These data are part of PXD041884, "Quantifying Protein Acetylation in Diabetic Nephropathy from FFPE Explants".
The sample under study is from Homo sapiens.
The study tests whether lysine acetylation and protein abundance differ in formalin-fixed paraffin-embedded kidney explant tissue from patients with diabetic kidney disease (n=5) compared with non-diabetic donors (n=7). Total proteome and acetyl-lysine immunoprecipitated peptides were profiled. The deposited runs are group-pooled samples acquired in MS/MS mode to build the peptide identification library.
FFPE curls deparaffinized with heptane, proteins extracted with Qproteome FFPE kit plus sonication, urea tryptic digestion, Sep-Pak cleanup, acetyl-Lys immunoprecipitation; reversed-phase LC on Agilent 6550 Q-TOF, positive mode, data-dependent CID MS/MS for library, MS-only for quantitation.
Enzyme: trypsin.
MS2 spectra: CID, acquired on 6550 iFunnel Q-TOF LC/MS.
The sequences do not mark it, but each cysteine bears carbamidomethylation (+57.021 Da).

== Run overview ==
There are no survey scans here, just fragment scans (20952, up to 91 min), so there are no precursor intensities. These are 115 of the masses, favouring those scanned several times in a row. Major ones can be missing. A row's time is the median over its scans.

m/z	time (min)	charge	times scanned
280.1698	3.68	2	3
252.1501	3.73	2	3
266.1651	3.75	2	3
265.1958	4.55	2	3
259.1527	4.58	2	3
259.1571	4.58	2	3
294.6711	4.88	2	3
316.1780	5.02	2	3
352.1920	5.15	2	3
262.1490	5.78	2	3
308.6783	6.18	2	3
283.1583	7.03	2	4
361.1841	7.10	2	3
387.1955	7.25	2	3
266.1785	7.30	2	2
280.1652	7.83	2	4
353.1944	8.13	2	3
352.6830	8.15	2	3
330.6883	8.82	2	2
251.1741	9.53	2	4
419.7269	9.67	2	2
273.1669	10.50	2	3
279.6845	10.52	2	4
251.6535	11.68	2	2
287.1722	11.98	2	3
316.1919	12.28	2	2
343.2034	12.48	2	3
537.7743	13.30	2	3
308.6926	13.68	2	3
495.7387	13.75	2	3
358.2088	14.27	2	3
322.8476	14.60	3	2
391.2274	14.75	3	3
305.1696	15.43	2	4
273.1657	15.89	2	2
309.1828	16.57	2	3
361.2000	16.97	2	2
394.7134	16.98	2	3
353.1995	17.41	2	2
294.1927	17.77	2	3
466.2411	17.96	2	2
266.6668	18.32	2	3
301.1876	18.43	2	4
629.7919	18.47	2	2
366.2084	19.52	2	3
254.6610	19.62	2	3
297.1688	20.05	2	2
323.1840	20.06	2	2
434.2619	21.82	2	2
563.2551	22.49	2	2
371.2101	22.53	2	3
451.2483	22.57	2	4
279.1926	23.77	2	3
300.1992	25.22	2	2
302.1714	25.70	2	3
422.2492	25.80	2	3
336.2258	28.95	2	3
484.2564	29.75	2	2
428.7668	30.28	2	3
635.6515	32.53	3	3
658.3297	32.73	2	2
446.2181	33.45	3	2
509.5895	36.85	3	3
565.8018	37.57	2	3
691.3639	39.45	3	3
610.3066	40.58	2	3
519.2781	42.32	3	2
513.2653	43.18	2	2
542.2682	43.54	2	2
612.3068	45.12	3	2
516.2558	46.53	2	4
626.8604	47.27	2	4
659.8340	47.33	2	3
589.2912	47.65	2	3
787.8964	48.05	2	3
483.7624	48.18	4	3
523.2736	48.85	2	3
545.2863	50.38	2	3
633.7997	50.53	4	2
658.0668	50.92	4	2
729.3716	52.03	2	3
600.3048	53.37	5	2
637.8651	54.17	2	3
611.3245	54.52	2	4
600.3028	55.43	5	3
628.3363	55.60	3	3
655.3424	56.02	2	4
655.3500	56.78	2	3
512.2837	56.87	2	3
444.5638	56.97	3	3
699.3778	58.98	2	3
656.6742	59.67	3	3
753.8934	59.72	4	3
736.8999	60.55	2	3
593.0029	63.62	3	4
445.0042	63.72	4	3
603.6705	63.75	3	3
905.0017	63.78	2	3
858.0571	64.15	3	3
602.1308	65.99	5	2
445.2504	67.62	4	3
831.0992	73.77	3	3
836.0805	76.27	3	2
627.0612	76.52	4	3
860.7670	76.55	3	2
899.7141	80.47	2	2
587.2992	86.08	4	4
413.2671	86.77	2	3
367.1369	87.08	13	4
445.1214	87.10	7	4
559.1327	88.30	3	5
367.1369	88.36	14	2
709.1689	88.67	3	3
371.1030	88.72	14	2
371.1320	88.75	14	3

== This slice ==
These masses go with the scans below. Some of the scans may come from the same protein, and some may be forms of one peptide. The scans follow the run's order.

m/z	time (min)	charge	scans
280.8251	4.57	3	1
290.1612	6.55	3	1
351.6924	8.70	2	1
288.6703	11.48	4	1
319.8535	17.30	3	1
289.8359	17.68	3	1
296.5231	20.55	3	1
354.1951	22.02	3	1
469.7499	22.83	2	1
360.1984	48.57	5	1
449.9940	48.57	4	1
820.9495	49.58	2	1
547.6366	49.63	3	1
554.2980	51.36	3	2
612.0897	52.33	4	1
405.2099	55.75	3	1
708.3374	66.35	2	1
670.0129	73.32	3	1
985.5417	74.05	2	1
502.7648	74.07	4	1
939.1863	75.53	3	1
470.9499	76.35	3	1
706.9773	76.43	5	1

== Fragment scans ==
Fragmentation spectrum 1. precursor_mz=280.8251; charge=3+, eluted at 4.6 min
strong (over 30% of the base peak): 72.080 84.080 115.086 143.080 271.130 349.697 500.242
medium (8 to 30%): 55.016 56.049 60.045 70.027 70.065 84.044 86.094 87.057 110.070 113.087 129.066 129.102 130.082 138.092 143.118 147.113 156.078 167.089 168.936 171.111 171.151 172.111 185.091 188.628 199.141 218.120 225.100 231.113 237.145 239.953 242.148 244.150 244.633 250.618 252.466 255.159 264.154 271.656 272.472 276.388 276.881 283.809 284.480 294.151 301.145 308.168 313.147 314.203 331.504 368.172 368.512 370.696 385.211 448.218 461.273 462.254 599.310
Fragment ions: y1 at 147.113 | y4 at 500.242 | y5 at 599.310 | y6++ at 349.697 | y7++ at 385.211 | b2 at 143.080 | b3 at 242.148 | y1-H2O at 129.102 | a2 at 115.086 | immonium S at 60.045 | immonium V at 72.080 | immonium E-H2O at 84.044 | immonium K-NH3 at 84.080 | immonium H at 110.070
Sequence: AAVVESHK (prob. 99%)
From: Glutathione reductase, mitochondrial (GSR, P00390)

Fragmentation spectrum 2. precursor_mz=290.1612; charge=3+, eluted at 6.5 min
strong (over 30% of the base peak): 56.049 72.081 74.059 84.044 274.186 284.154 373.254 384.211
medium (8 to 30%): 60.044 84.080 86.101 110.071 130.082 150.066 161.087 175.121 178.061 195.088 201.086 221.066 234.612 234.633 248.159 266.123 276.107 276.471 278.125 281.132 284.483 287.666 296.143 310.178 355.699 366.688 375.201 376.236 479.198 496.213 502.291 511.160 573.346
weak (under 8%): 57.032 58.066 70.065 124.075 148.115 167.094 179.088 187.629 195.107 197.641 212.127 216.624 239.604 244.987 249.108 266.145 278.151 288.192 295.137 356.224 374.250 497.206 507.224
Fragment ions: y1 at 175.121 | y2 at 274.186 | y3 at 373.254 | y4 at 502.291 | y6++ at 355.699 | y7++ at 384.211 | b5 at 496.213 | y3-NH3 at 356.224 | y7-H2O++ at 375.201 | b3-H2O at 278.125 | b5-H2O++ at 239.604 | a1 at 74.059 | precursor-H2O+++ at 284.154 | precursor-NH3+++ at 284.483 | GH internal at 195.088 | AE internal at 201.086 | GHA internal at 266.123 | immonium V at 72.081 | immonium E-H2O at 84.044 | immonium H at 110.071
Sequence: TGHAEVVR (prob. 99%)
From: Mitochondrial peptide methionine sulfoxide reductase (MSRA, Q9UJ68)

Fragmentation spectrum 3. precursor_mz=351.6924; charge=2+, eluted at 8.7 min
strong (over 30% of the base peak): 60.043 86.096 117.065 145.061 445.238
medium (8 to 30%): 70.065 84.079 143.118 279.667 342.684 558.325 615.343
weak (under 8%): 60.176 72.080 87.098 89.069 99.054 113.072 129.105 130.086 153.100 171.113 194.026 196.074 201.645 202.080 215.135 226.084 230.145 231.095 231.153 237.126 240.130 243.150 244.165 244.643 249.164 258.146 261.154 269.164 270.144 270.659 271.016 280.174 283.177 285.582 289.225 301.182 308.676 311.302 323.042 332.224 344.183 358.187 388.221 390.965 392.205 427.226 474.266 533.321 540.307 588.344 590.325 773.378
Fragment ions: y2 at 244.165 | y3 at 301.182 | y4 at 388.221 | y5 at 445.238 | y6 at 558.325 | y6++ at 279.667 | y7 at 615.343 | b2 at 145.061 | b3 at 258.146 | y1-NH3 at 130.086 | y3-H2O at 283.177 | y5-H2O at 427.226 | y6-H2O at 540.307 | y6-H2O++ at 270.659 | b3-H2O at 240.130 | a1 at 60.043 | a2 at 117.065 | a3 at 230.145 | precursor-H2O++ at 342.684 | GL-CO internal at 143.118 | GL internal at 171.113 | GSG internal at 202.080 | immonium P at 70.065 | immonium K-NH3 at 84.079 | immonium L/I at 86.096 | immonium L/I M+1 at 87.098
Sequence: SGLGSGPK (prob. 99%)
From: Glutathione S-transferase 3, mitochondrial (MGST3, O14880)

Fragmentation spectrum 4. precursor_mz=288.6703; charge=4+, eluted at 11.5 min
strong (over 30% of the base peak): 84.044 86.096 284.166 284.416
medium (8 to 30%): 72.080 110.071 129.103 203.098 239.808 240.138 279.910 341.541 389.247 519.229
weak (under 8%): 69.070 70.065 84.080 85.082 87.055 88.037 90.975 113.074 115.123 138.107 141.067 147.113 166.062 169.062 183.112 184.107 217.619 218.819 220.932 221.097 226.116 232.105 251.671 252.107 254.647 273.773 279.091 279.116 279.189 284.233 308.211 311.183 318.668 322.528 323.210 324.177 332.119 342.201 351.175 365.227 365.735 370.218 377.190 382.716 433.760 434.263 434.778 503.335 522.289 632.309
Fragment ions: y1 at 147.113 | y2++ at 138.107 | y3 at 389.247 | y4++ at 251.671 | y5++ at 308.211 | y8++ at 433.760 | y9+++ at 322.528 | y10+++ at 341.541 | y1-H2O at 129.103 | b2-H2O at 169.062 | b4-H2O++ at 203.098 | b6-H2O at 519.229 | b7-H2O at 632.309 | precursor-H2O++++ at 284.166 | precursor-NH3++++ at 284.416 | HGG internal at 252.107 | GVHG internal at 351.175 | immonium V at 72.080 | immonium E-H2O at 84.044 | immonium K-NH3 at 84.080 | immonium L/I at 86.096 | immonium N at 87.055 | immonium H at 110.071 | y8++ M+1 at 434.263
Sequence: EGVHGGLINKK (prob. 99%)
From: Profilin-1 (PFN1, P07737)

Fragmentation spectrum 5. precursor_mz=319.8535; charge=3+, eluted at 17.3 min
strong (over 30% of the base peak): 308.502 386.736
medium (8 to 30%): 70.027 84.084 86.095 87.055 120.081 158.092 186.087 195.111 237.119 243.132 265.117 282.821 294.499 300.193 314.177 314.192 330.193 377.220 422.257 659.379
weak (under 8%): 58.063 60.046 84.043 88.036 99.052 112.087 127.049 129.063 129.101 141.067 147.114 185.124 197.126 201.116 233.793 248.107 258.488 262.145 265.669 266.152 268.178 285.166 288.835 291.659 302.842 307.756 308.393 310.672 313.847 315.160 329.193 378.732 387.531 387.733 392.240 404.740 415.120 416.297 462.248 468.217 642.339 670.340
Fragment ions: y1 at 147.114 | y3 at 416.297 | y4++ at 265.669 | y5 at 659.379 | y5++ at 330.193 | y6++ at 386.736 | y7++ at 422.257 | b2 at 186.087 | y1-H2O at 129.101 | a1 at 87.055 | a2 at 158.092 | precursor-H2O+++ at 313.847 | precursor-NH3+++ at 314.177 | immonium E-H2O at 84.043 | immonium L/I at 86.095 | immonium R-NH3 at 112.087
Sequence: NALENIRK (prob. 99%)
From: Lambda-crystallin homolog (CRYL1, Q9Y2S2)

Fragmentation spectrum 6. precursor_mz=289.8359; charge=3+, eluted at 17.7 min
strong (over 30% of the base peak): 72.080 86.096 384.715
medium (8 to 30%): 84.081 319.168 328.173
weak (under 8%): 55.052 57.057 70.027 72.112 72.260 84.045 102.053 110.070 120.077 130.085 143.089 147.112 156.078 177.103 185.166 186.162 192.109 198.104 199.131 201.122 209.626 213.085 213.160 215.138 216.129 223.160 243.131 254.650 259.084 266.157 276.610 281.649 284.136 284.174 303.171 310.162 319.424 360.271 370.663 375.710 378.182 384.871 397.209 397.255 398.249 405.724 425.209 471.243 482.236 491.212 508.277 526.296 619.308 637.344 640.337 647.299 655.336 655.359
Fragment ions: y1 at 147.112 | y2 at 284.174 | y3 at 397.255 | y3++ at 199.131 | y4 at 526.296 | y5 at 655.336 | y5++ at 328.173 | y6++ at 384.715 | b2 at 213.160 | b4 at 471.243 | y1-NH3 at 130.085 | y4-H2O++ at 254.650 | y5-H2O++ at 319.168 | y6-H2O++ at 375.710 | a2 at 185.166 | LE-CO internal at 215.138 | LE internal at 243.131 | immonium V at 72.080 | immonium E-H2O at 84.045 | immonium K-NH3 at 84.081 | immonium L/I at 86.096 | immonium E at 102.053 | immonium H at 110.070
Sequence: VLEELHK (prob. 99%)
From: Isoform 6 of Tropomyosin alpha-1 chain (TPM1, P09493-6)

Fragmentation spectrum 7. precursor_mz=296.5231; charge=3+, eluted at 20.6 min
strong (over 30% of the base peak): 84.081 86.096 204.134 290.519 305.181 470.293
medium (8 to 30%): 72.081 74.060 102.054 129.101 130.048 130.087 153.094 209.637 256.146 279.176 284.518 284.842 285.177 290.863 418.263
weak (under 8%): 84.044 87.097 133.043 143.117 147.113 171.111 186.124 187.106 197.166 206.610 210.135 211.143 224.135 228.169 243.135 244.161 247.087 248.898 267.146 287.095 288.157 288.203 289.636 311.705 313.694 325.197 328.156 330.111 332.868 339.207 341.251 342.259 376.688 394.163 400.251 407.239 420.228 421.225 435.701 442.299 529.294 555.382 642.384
Fragment ions: y1 at 147.113 | y1++ at 74.060 | y2 at 204.134 | y3 at 305.181 | y3++ at 153.094 | y4 at 418.263 | y4++ at 209.637 | b2 at 228.169 | b3 at 341.251 | b4 at 470.293 | y1-H2O at 129.101 | y1-NH3 at 130.087 | y2-H2O at 186.124 | y2-NH3 at 187.106 | y3-NH3 at 288.157 | y4-H2O at 400.251 | y5-H2O at 529.294 | y6-H2O at 642.384 | b2-NH3 at 211.143 | a4 at 442.299 | precursor-H2O+++ at 290.519 | LE internal at 243.135 | immonium V at 72.081 | immonium E-H2O at 84.044 | immonium K-NH3 at 84.081 | immonium L/I at 86.096 | immonium E at 102.054
Sequence: KVLELTGK (prob. 99%)
From: Glutamine amidotransferase-like class 1 domain-containing protein 3, mitochondrial (GATD3, P0DPI2)

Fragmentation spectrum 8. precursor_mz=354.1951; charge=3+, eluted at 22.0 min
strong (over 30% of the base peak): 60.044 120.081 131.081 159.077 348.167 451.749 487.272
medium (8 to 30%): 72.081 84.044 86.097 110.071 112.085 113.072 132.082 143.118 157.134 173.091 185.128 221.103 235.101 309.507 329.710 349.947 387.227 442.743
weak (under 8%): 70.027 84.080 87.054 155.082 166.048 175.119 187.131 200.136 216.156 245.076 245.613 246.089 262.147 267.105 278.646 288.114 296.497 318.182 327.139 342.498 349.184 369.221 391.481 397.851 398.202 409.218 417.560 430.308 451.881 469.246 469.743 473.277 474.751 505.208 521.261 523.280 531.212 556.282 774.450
Fragment ions: none made
Sequence: none found

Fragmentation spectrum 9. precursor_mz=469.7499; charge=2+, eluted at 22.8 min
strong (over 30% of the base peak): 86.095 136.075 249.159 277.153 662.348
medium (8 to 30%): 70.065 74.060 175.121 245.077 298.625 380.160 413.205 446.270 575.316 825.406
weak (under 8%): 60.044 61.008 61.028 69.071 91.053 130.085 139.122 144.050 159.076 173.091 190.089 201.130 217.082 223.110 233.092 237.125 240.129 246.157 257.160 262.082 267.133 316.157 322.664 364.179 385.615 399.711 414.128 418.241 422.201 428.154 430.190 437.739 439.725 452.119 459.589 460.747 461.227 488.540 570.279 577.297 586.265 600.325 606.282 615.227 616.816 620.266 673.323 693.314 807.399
Fragment ions: y1 at 175.121 | y2 at 246.157 | y4 at 446.270 | y5 at 575.316 | y6 at 662.348 | y7 at 825.406 | y7++ at 413.205 | b2 at 277.153 | y7-H2O at 807.399 | a2 at 249.159 | precursor-H2O++ at 460.747 | SE internal at 217.082 | immonium S at 60.044 | immonium L/I at 86.095 | immonium Y at 136.075
Sequence: LYSESLAR (prob. 99%)
From: Rab GDP dissociation inhibitor beta (GDI2, P50395) (or a close relative)

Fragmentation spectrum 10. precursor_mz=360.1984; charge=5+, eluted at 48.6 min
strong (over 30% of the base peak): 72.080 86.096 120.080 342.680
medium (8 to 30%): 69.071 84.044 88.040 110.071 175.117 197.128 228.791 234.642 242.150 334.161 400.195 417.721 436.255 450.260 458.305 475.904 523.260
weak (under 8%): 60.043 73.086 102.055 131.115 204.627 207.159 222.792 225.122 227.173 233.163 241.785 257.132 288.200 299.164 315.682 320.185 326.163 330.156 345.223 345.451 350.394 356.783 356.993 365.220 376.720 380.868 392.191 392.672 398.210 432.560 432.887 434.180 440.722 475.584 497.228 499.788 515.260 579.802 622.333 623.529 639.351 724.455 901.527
Fragment ions: y1 at 175.117 | y3++ at 234.642 | y4++ at 299.164 | y5++ at 342.680 | y5+++ at 228.791 | y6++ at 400.195 | y8++ at 523.260 | y9++ at 579.802 | y10+++ at 432.560 | b2 at 242.150 | b5 at 639.351 | b5++ at 320.185 | b6++ at 376.720 | b7++ at 450.260 | b8++ at 499.788 | y5-NH3++ at 334.161 | y7-H2O++ at 440.722 | b2-NH3 at 225.122 | b5-NH3 at 622.333 | immonium S at 60.043 | immonium V at 72.080 | immonium E-H2O at 84.044 | immonium L/I at 86.096 | immonium D at 88.040 | immonium E at 102.055 | immonium H at 110.071 | immonium F at 120.080
Sequence: LQLFHLFVDSEHRR (prob. 99%)
From: N-acetyltransferase 8 (NAT8, Q9UHE5)

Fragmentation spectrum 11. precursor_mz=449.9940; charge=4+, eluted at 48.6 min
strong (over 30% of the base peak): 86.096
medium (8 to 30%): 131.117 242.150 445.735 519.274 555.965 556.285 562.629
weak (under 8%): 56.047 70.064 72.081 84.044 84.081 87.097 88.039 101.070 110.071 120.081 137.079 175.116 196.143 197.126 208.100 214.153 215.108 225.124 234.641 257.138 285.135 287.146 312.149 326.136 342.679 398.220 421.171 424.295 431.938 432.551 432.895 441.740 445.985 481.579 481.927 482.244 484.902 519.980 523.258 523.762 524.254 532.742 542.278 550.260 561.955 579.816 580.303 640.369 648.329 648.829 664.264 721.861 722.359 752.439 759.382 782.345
The same neutral mass as scan 10, at another charge and at about the same time. The peaks in common include that scan's b2, y1, y3++, y5++, y8++ and y10+++.
Fragment ions: y1 at 175.116 | y3++ at 234.641 | y5++ at 342.679 | y8++ at 523.258 | y10++ at 648.329 | y10+++ at 432.551 | y11++ at 721.861 | y11+++ at 481.579 | y12+++ at 519.274 | y13+++ at 561.955 | b2 at 242.150 | b6 at 752.439 | y4-NH3 at 580.303 | y6-NH3 at 782.345 | b2-NH3 at 225.124 | b7-NH3++ at 441.740 | a2 at 214.153 | precursor-NH3++++ at 445.735 | FH-CO internal at 257.138 | FH internal at 285.135 | immonium V at 72.081 | immonium E-H2O at 84.044 | immonium L/I at 86.096 | immonium D at 88.039 | immonium Q at 101.070 | immonium H at 110.071 | immonium F at 120.081 | precursor-NH3++++ M+1 at 445.985 | y10++ M+1 at 648.829 | y11++ M+1 at 722.359
Sequence: LQLFHLFVDSEHRR (prob. 99%)
From: N-acetyltransferase 8 (NAT8, Q9UHE5)

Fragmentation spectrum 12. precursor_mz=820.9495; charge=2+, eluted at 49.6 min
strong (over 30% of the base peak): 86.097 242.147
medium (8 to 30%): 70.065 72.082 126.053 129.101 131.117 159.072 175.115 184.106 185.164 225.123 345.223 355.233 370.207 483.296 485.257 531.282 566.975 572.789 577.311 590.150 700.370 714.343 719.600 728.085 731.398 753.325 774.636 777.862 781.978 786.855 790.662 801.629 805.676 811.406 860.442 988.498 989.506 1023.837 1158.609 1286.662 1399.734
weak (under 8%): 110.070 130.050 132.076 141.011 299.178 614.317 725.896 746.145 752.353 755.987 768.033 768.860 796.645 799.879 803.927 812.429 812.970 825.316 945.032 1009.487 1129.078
Fragment ions: y1 at 175.115 | y3 at 345.223 | y5 at 531.282 | y7 at 731.398 | y8 at 860.442 | y9 at 988.498 | y11 at 1158.609 | y12 at 1286.662 | y13 at 1399.734 | y13++ at 700.370 | b2 at 242.147 | b3 at 355.233 | b4 at 483.296 | b2-NH3 at 225.123 | precursor-NH3++ at 812.429 | QIQ internal at 370.207 | immonium L/I at 86.097
Sequence: LQIQGLQESLGEGIR (prob. 99%)
From: Glycine N-acyltransferase-like protein 1 (GLYATL1, Q969I3)

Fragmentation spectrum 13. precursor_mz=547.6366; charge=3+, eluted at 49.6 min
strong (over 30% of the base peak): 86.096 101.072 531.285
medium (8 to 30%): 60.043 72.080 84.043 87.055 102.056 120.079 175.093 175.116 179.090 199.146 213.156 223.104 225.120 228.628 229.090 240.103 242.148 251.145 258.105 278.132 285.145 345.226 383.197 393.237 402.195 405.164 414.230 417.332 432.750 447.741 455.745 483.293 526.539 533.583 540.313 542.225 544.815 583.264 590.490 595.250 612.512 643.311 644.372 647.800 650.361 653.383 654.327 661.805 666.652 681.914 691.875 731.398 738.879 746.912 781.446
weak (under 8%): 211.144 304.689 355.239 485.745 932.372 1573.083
Same neutral mass as scan 12, at another charge and at about the same time. Recurring here: that scan's b2, b3, b4, y1, y3, y5 and y7.
Fragment ions: y1 at 175.116 | y3 at 345.226 | y5 at 531.285 | y6 at 644.372 | y7 at 731.398 | b2 at 242.148 | b3 at 355.239 | b4 at 483.293 | b5 at 540.313 | b7 at 781.446 | y4-H2O++ at 228.628 | y9-H2O++ at 485.745 | y13-NH3++ at 691.875 | b2-NH3 at 225.120 | immonium S at 60.043 | immonium E-H2O at 84.043 | immonium L/I at 86.096 | immonium E at 102.056
Sequence: LQIQGLQESLGEGIR (prob. 99%)
From: Glycine N-acyltransferase-like protein 1 (GLYATL1, Q969I3)

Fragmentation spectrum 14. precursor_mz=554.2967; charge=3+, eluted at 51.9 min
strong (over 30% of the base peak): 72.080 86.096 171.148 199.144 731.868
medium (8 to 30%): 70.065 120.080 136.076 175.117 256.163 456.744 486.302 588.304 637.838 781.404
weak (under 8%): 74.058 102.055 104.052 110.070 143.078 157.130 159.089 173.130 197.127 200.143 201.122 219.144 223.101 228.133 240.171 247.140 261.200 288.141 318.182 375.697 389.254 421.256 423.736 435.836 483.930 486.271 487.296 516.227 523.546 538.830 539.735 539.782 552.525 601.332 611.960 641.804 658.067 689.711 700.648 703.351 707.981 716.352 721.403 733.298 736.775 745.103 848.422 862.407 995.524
Fragment ions: none made
Sequence: no confident match

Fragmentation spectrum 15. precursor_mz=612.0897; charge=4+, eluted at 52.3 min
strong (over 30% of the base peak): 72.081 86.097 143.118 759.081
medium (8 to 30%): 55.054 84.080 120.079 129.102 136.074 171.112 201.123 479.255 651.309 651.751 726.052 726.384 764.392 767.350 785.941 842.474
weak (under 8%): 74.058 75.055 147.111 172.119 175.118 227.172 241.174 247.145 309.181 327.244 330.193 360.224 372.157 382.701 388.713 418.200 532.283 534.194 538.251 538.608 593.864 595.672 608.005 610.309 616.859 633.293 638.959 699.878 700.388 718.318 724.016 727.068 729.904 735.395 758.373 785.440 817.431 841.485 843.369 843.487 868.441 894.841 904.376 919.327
Fragment ions: y1 at 147.111 | y5 at 479.255 | y7 at 651.309 | y8 at 764.392 | y8++ at 382.701 | y12++ at 610.309 | y14++ at 729.904 | y16++ at 843.487 | y17+++ at 595.672 | y20+++ at 726.052 | y21+++ at 759.081 | b2 at 171.112 | b13++ at 735.395 | b15++ at 841.485 | y1-H2O at 129.102 | y7-H2O at 633.293 | b13-H2O++ at 726.384 | a2 at 143.118 | VF internal at 247.145 | IVF internal at 360.224 | immonium V at 72.081 | immonium K-NH3 at 84.080 | immonium L/I at 86.097 | immonium F at 120.079
Sequence: GIVFEDVKVPK(me)ENVLIGDGAGFK (prob. 60%) or GIVFEDVK(me)VPKENVLIGDGAGFK (prob. 15%) or GIVFEDVKVPKE(me)NVLIGDGAGFK (prob. 10%)
The fragments leave the site open.
From: Medium-chain specific acyl-CoA dehydrogenase, mitochondrial (ACADM, P11310)

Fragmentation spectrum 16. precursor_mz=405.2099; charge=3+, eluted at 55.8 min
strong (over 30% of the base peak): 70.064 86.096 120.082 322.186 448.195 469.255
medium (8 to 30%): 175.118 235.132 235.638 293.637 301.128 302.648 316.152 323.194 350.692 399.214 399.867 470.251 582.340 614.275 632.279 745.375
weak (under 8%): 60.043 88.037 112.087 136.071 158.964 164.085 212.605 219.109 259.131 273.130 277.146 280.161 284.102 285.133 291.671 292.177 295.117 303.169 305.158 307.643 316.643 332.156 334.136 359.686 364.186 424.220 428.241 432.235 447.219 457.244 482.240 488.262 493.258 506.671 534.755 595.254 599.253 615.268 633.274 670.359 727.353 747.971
Fragment ions: y1 at 175.118 | y2 at 322.186 | y3 at 469.255 | y3++ at 235.132 | y4 at 582.340 | y4++ at 291.671 | y7++ at 457.244 | b2 at 301.128 | b3 at 448.195 | b4++ at 273.130 | b5 at 632.279 | b5++ at 316.643 | b6 at 745.375 | y2-NH3 at 305.158 | b5-H2O at 614.275 | b5-H2O++ at 307.643 | b6-H2O at 727.353 | b6-H2O++ at 364.186 | precursor-H2O+++ at 399.214 | HF internal at 285.133 | FPS internal at 332.156 | immonium S at 60.043 | immonium P at 70.064 | immonium L/I at 86.096 | immonium R-NH3 at 112.087 | immonium F at 120.082
Sequence: YHFPSLFFR (prob. 99%)
From: Collagen alpha-1(XVIII) chain (COL18A1, P39060)

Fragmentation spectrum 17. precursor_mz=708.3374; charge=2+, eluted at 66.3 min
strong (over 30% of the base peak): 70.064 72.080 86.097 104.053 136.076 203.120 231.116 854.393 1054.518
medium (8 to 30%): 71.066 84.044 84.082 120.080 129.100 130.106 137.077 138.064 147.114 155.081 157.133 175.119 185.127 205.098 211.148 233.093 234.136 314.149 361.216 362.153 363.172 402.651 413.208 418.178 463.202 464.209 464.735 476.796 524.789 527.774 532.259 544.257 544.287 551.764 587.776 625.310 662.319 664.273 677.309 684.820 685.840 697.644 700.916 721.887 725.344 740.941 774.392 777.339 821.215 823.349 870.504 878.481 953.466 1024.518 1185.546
Fragment ions: y1 at 175.119 | y7 at 854.393 | y8 at 953.466 | y9 at 1054.518 | y10 at 1185.546 | b2 at 231.116 | b3 at 362.153 | b4 at 463.202 | b5-H2O at 544.257 | a2 at 203.120 | MT-CO internal at 205.098 | MT internal at 233.093 | immonium V at 72.080 | immonium L/I at 86.097 | immonium M at 104.053 | immonium F at 120.080
Sequence: MVMTVFACLMGR (prob. 90%)
From: Plastin-3 (PLS3, P13797)

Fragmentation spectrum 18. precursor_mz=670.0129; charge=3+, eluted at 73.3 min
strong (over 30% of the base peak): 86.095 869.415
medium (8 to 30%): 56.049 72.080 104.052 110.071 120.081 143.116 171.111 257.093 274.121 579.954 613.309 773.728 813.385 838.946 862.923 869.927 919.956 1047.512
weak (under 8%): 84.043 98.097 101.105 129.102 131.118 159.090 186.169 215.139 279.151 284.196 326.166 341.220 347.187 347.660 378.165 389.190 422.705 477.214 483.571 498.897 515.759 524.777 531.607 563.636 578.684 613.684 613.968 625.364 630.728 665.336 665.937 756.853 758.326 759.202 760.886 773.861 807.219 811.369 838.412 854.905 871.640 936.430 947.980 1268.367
Fragment ions: none made
Sequence: not identified

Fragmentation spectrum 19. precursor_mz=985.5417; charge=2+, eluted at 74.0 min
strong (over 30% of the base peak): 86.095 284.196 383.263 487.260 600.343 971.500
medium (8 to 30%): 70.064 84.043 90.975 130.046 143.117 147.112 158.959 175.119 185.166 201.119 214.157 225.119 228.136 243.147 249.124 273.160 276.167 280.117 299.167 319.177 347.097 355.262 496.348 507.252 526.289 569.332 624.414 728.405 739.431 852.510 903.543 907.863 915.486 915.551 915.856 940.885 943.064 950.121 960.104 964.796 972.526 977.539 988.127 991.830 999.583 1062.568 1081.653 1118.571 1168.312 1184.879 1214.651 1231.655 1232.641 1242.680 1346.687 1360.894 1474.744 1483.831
Fragment ions: y1 at 175.119 | y2 at 276.167 | y4 at 487.260 | y5 at 600.343 | y6 at 728.405 | y8 at 971.500 | y9 at 1118.571 | y10 at 1231.655 | y11 at 1346.687 | y12 at 1474.744 | b3 at 284.196 | b4 at 383.263 | b5 at 496.348 | b6 at 624.414 | b7 at 739.431 | b8 at 852.510 | b9 at 999.583 | b11 at 1242.680 | b13 at 1483.831 | a2 at 143.117 | immonium P at 70.064 | immonium Q-NH3 at 84.043 | immonium L/I at 86.095
Sequence: AVIVIQDIFGWQLPNTR (prob. 99%)
From: Carboxymethylenebutenolidase homolog (CMBL, Q96DG6)

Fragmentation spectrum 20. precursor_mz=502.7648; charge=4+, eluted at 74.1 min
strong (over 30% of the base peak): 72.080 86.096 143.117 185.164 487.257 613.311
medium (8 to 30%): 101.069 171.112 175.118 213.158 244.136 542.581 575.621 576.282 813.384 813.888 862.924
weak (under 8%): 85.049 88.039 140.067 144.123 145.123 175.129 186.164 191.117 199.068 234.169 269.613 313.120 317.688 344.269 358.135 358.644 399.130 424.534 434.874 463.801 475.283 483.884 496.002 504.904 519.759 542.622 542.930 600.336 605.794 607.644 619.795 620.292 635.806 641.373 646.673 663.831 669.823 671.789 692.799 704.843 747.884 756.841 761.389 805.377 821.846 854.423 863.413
Fragment ions: y1 at 175.118 | y4 at 487.257 | y4++ at 244.136 | y5 at 600.336 | y12++ at 756.841 | y13++ at 813.384 | y14++ at 862.924 | b2 at 171.112 | a2 at 143.117 | VI-CO internal at 185.164 | VI internal at 213.158 | immonium V at 72.080 | immonium L/I at 86.096 | immonium Q at 101.069
Sequence: AVIVIQDIFGWQLPNTR and a calcium ion in place of two protons (+37.947 Da), position not fixed by the fragments (prob. 40%)
From: Carboxymethylenebutenolidase homolog (CMBL, Q96DG6), if the peptide is right

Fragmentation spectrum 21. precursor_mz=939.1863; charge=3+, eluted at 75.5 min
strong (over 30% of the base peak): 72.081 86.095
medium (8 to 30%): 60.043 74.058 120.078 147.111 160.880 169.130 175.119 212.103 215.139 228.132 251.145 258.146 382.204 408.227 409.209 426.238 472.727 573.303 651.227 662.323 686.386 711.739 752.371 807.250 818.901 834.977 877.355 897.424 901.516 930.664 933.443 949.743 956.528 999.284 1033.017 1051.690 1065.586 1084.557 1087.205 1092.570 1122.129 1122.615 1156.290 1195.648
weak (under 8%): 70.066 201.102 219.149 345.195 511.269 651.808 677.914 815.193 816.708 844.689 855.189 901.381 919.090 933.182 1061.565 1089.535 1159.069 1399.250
Fragment ions: y1 at 147.111 | y12++ at 677.914 | y17++ at 956.528 | y19++ at 1065.586 | y20++ at 1122.129 | y21++ at 1195.648 | b2 at 212.103 | b4 at 426.238 | b5 at 573.303 | b6 at 686.386 | y2-NH3 at 258.146 | b4-H2O at 408.227 | b4-NH3 at 409.209 | precursor-H2O+++ at 933.182 | TL internal at 215.139 | immonium S at 60.043 | immonium P at 70.066 | immonium V at 72.081 | immonium L/I at 86.095 | immonium F at 120.078
Sequence: NPTLFIFAEN(deam)DVVIPLKDVSLLTQK (prob. 75%)
From: Carboxymethylenebutenolidase homolog (CMBL, Q96DG6), if the peptide is right

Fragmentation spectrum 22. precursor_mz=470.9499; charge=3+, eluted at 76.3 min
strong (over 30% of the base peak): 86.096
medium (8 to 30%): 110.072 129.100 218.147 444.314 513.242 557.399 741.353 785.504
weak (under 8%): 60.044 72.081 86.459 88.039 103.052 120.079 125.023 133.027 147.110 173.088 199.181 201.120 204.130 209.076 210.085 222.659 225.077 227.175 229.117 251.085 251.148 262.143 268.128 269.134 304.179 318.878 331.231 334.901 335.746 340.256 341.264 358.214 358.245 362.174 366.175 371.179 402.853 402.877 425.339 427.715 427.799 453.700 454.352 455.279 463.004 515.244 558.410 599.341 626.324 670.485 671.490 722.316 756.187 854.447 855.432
Fragment ions: y1 at 147.110 | y2 at 218.147 | y3 at 331.231 | y4 at 444.314 | y4++ at 222.659 | y5 at 557.399 | y6 at 670.485 | y6++ at 335.746 | y7 at 785.504 | b2 at 251.148 | b3 at 366.175 | b4 at 513.242 | b5 at 626.324 | b6 at 741.353 | b6++ at 371.179 | b7 at 854.447 | b7++ at 427.715 | y1-H2O at 129.100 | y2-NH3 at 201.120 | b6-H2O++ at 362.174 | IL-CO internal at 199.181 | IL internal at 227.175 | LD internal at 229.117 | ILL internal at 340.256 | LDIL internal at 455.279 | immonium L/I at 86.096 | immonium D at 88.039 | immonium H at 110.072 | immonium F at 120.079
Sequence: HLDFLDILLLAK (prob. 99%)
From: Cytochrome P450 4A11 (CYP4A11, Q02928) (or a close relative)

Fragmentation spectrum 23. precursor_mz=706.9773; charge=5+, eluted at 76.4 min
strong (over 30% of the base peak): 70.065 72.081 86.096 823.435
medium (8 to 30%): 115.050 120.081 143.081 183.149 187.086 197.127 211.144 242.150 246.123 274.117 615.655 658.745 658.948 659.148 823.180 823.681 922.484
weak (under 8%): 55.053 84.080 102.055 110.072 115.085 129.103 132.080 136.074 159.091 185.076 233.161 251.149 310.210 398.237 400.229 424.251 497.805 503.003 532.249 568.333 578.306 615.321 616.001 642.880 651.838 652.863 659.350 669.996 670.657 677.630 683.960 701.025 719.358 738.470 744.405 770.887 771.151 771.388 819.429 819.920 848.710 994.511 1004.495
Fragment ions: y4 at 400.229 | y7 at 738.470 | y12++ at 578.306 | y13++ at 651.838 | y16++ at 819.429 | y19++ at 1004.495 | y19+++ at 669.996 | y30^5 at 658.745 | b2 at 143.081 | b3 at 242.150 | a2 at 115.085 | PI-CO internal at 183.149 | VP internal at 197.127 | PI internal at 211.144 | SW-CO internal at 246.123 | SW internal at 274.117 | VPI internal at 310.210 | PIVN internal at 424.251 | immonium P at 70.065 | immonium V at 72.081 | immonium K-NH3 at 84.080 | immonium L/I at 86.096 | immonium E at 102.055 | immonium F at 120.081 | immonium W at 159.091 | y30^5 M+1 at 658.948 | y30^5 M+2 at 659.148 | y30^5 M+3 at 659.350
Sequence: AAVPIVNLKDELLFPSWEALFSGSEGPLKPGAR and a sodium ion in place of a proton (+21.982 Da), position not fixed by the fragments (prob. 40%)
From: Collagen alpha-1(XVIII) chain (COL18A1, P39060), if the peptide is right

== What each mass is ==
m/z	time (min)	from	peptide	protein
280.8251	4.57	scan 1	AAVVESHK	GSR
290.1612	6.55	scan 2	TGHAEVVR	MSRA
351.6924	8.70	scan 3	SGLGSGPK	MGST3
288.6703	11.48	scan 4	EGVHGGLINKK	PFN1
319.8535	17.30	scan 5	NALENIRK	CRYL1
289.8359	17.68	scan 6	VLEELHK	TPM1
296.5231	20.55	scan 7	KVLELTGK	GATD3
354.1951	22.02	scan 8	unassigned	-
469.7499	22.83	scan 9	LYSESLAR	GDI2 (or a close relative)
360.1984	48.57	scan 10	LQLFHLFVDSEHRR	NAT8
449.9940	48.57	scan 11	LQLFHLFVDSEHRR	NAT8
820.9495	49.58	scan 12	LQIQGLQESLGEGIR	GLYATL1
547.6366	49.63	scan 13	LQIQGLQESLGEGIR	GLYATL1
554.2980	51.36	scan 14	unassigned	-
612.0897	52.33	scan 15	GIVFEDVKVPK(me)ENVLIGDGAGFK (site uncertain)	ACADM
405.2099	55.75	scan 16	YHFPSLFFR	COL18A1
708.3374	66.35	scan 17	MVMTVFACLMGR	PLS3
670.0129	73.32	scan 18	unassigned	-
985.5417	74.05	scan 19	AVIVIQDIFGWQLPNTR	CMBL
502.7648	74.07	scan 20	AVIVIQDIFGWQLPNTR plus a calcium ion in place of two protons (+37.947 Da), site not determined (only a guess)	CMBL, if the peptide is right
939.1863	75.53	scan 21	NPTLFIFAEN(deam)DVVIPLKDVSLLTQK (uncertain)	CMBL, if the peptide is right
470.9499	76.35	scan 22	HLDFLDILLLAK	CYP4A11 (or a close relative)
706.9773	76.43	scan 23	AAVPIVNLKDELLFPSWEALFSGSEGPLKPGAR with a sodium ion in place of a proton (+21.982 Da); the site is not settled (only a guess)	COL18A1, if the peptide is right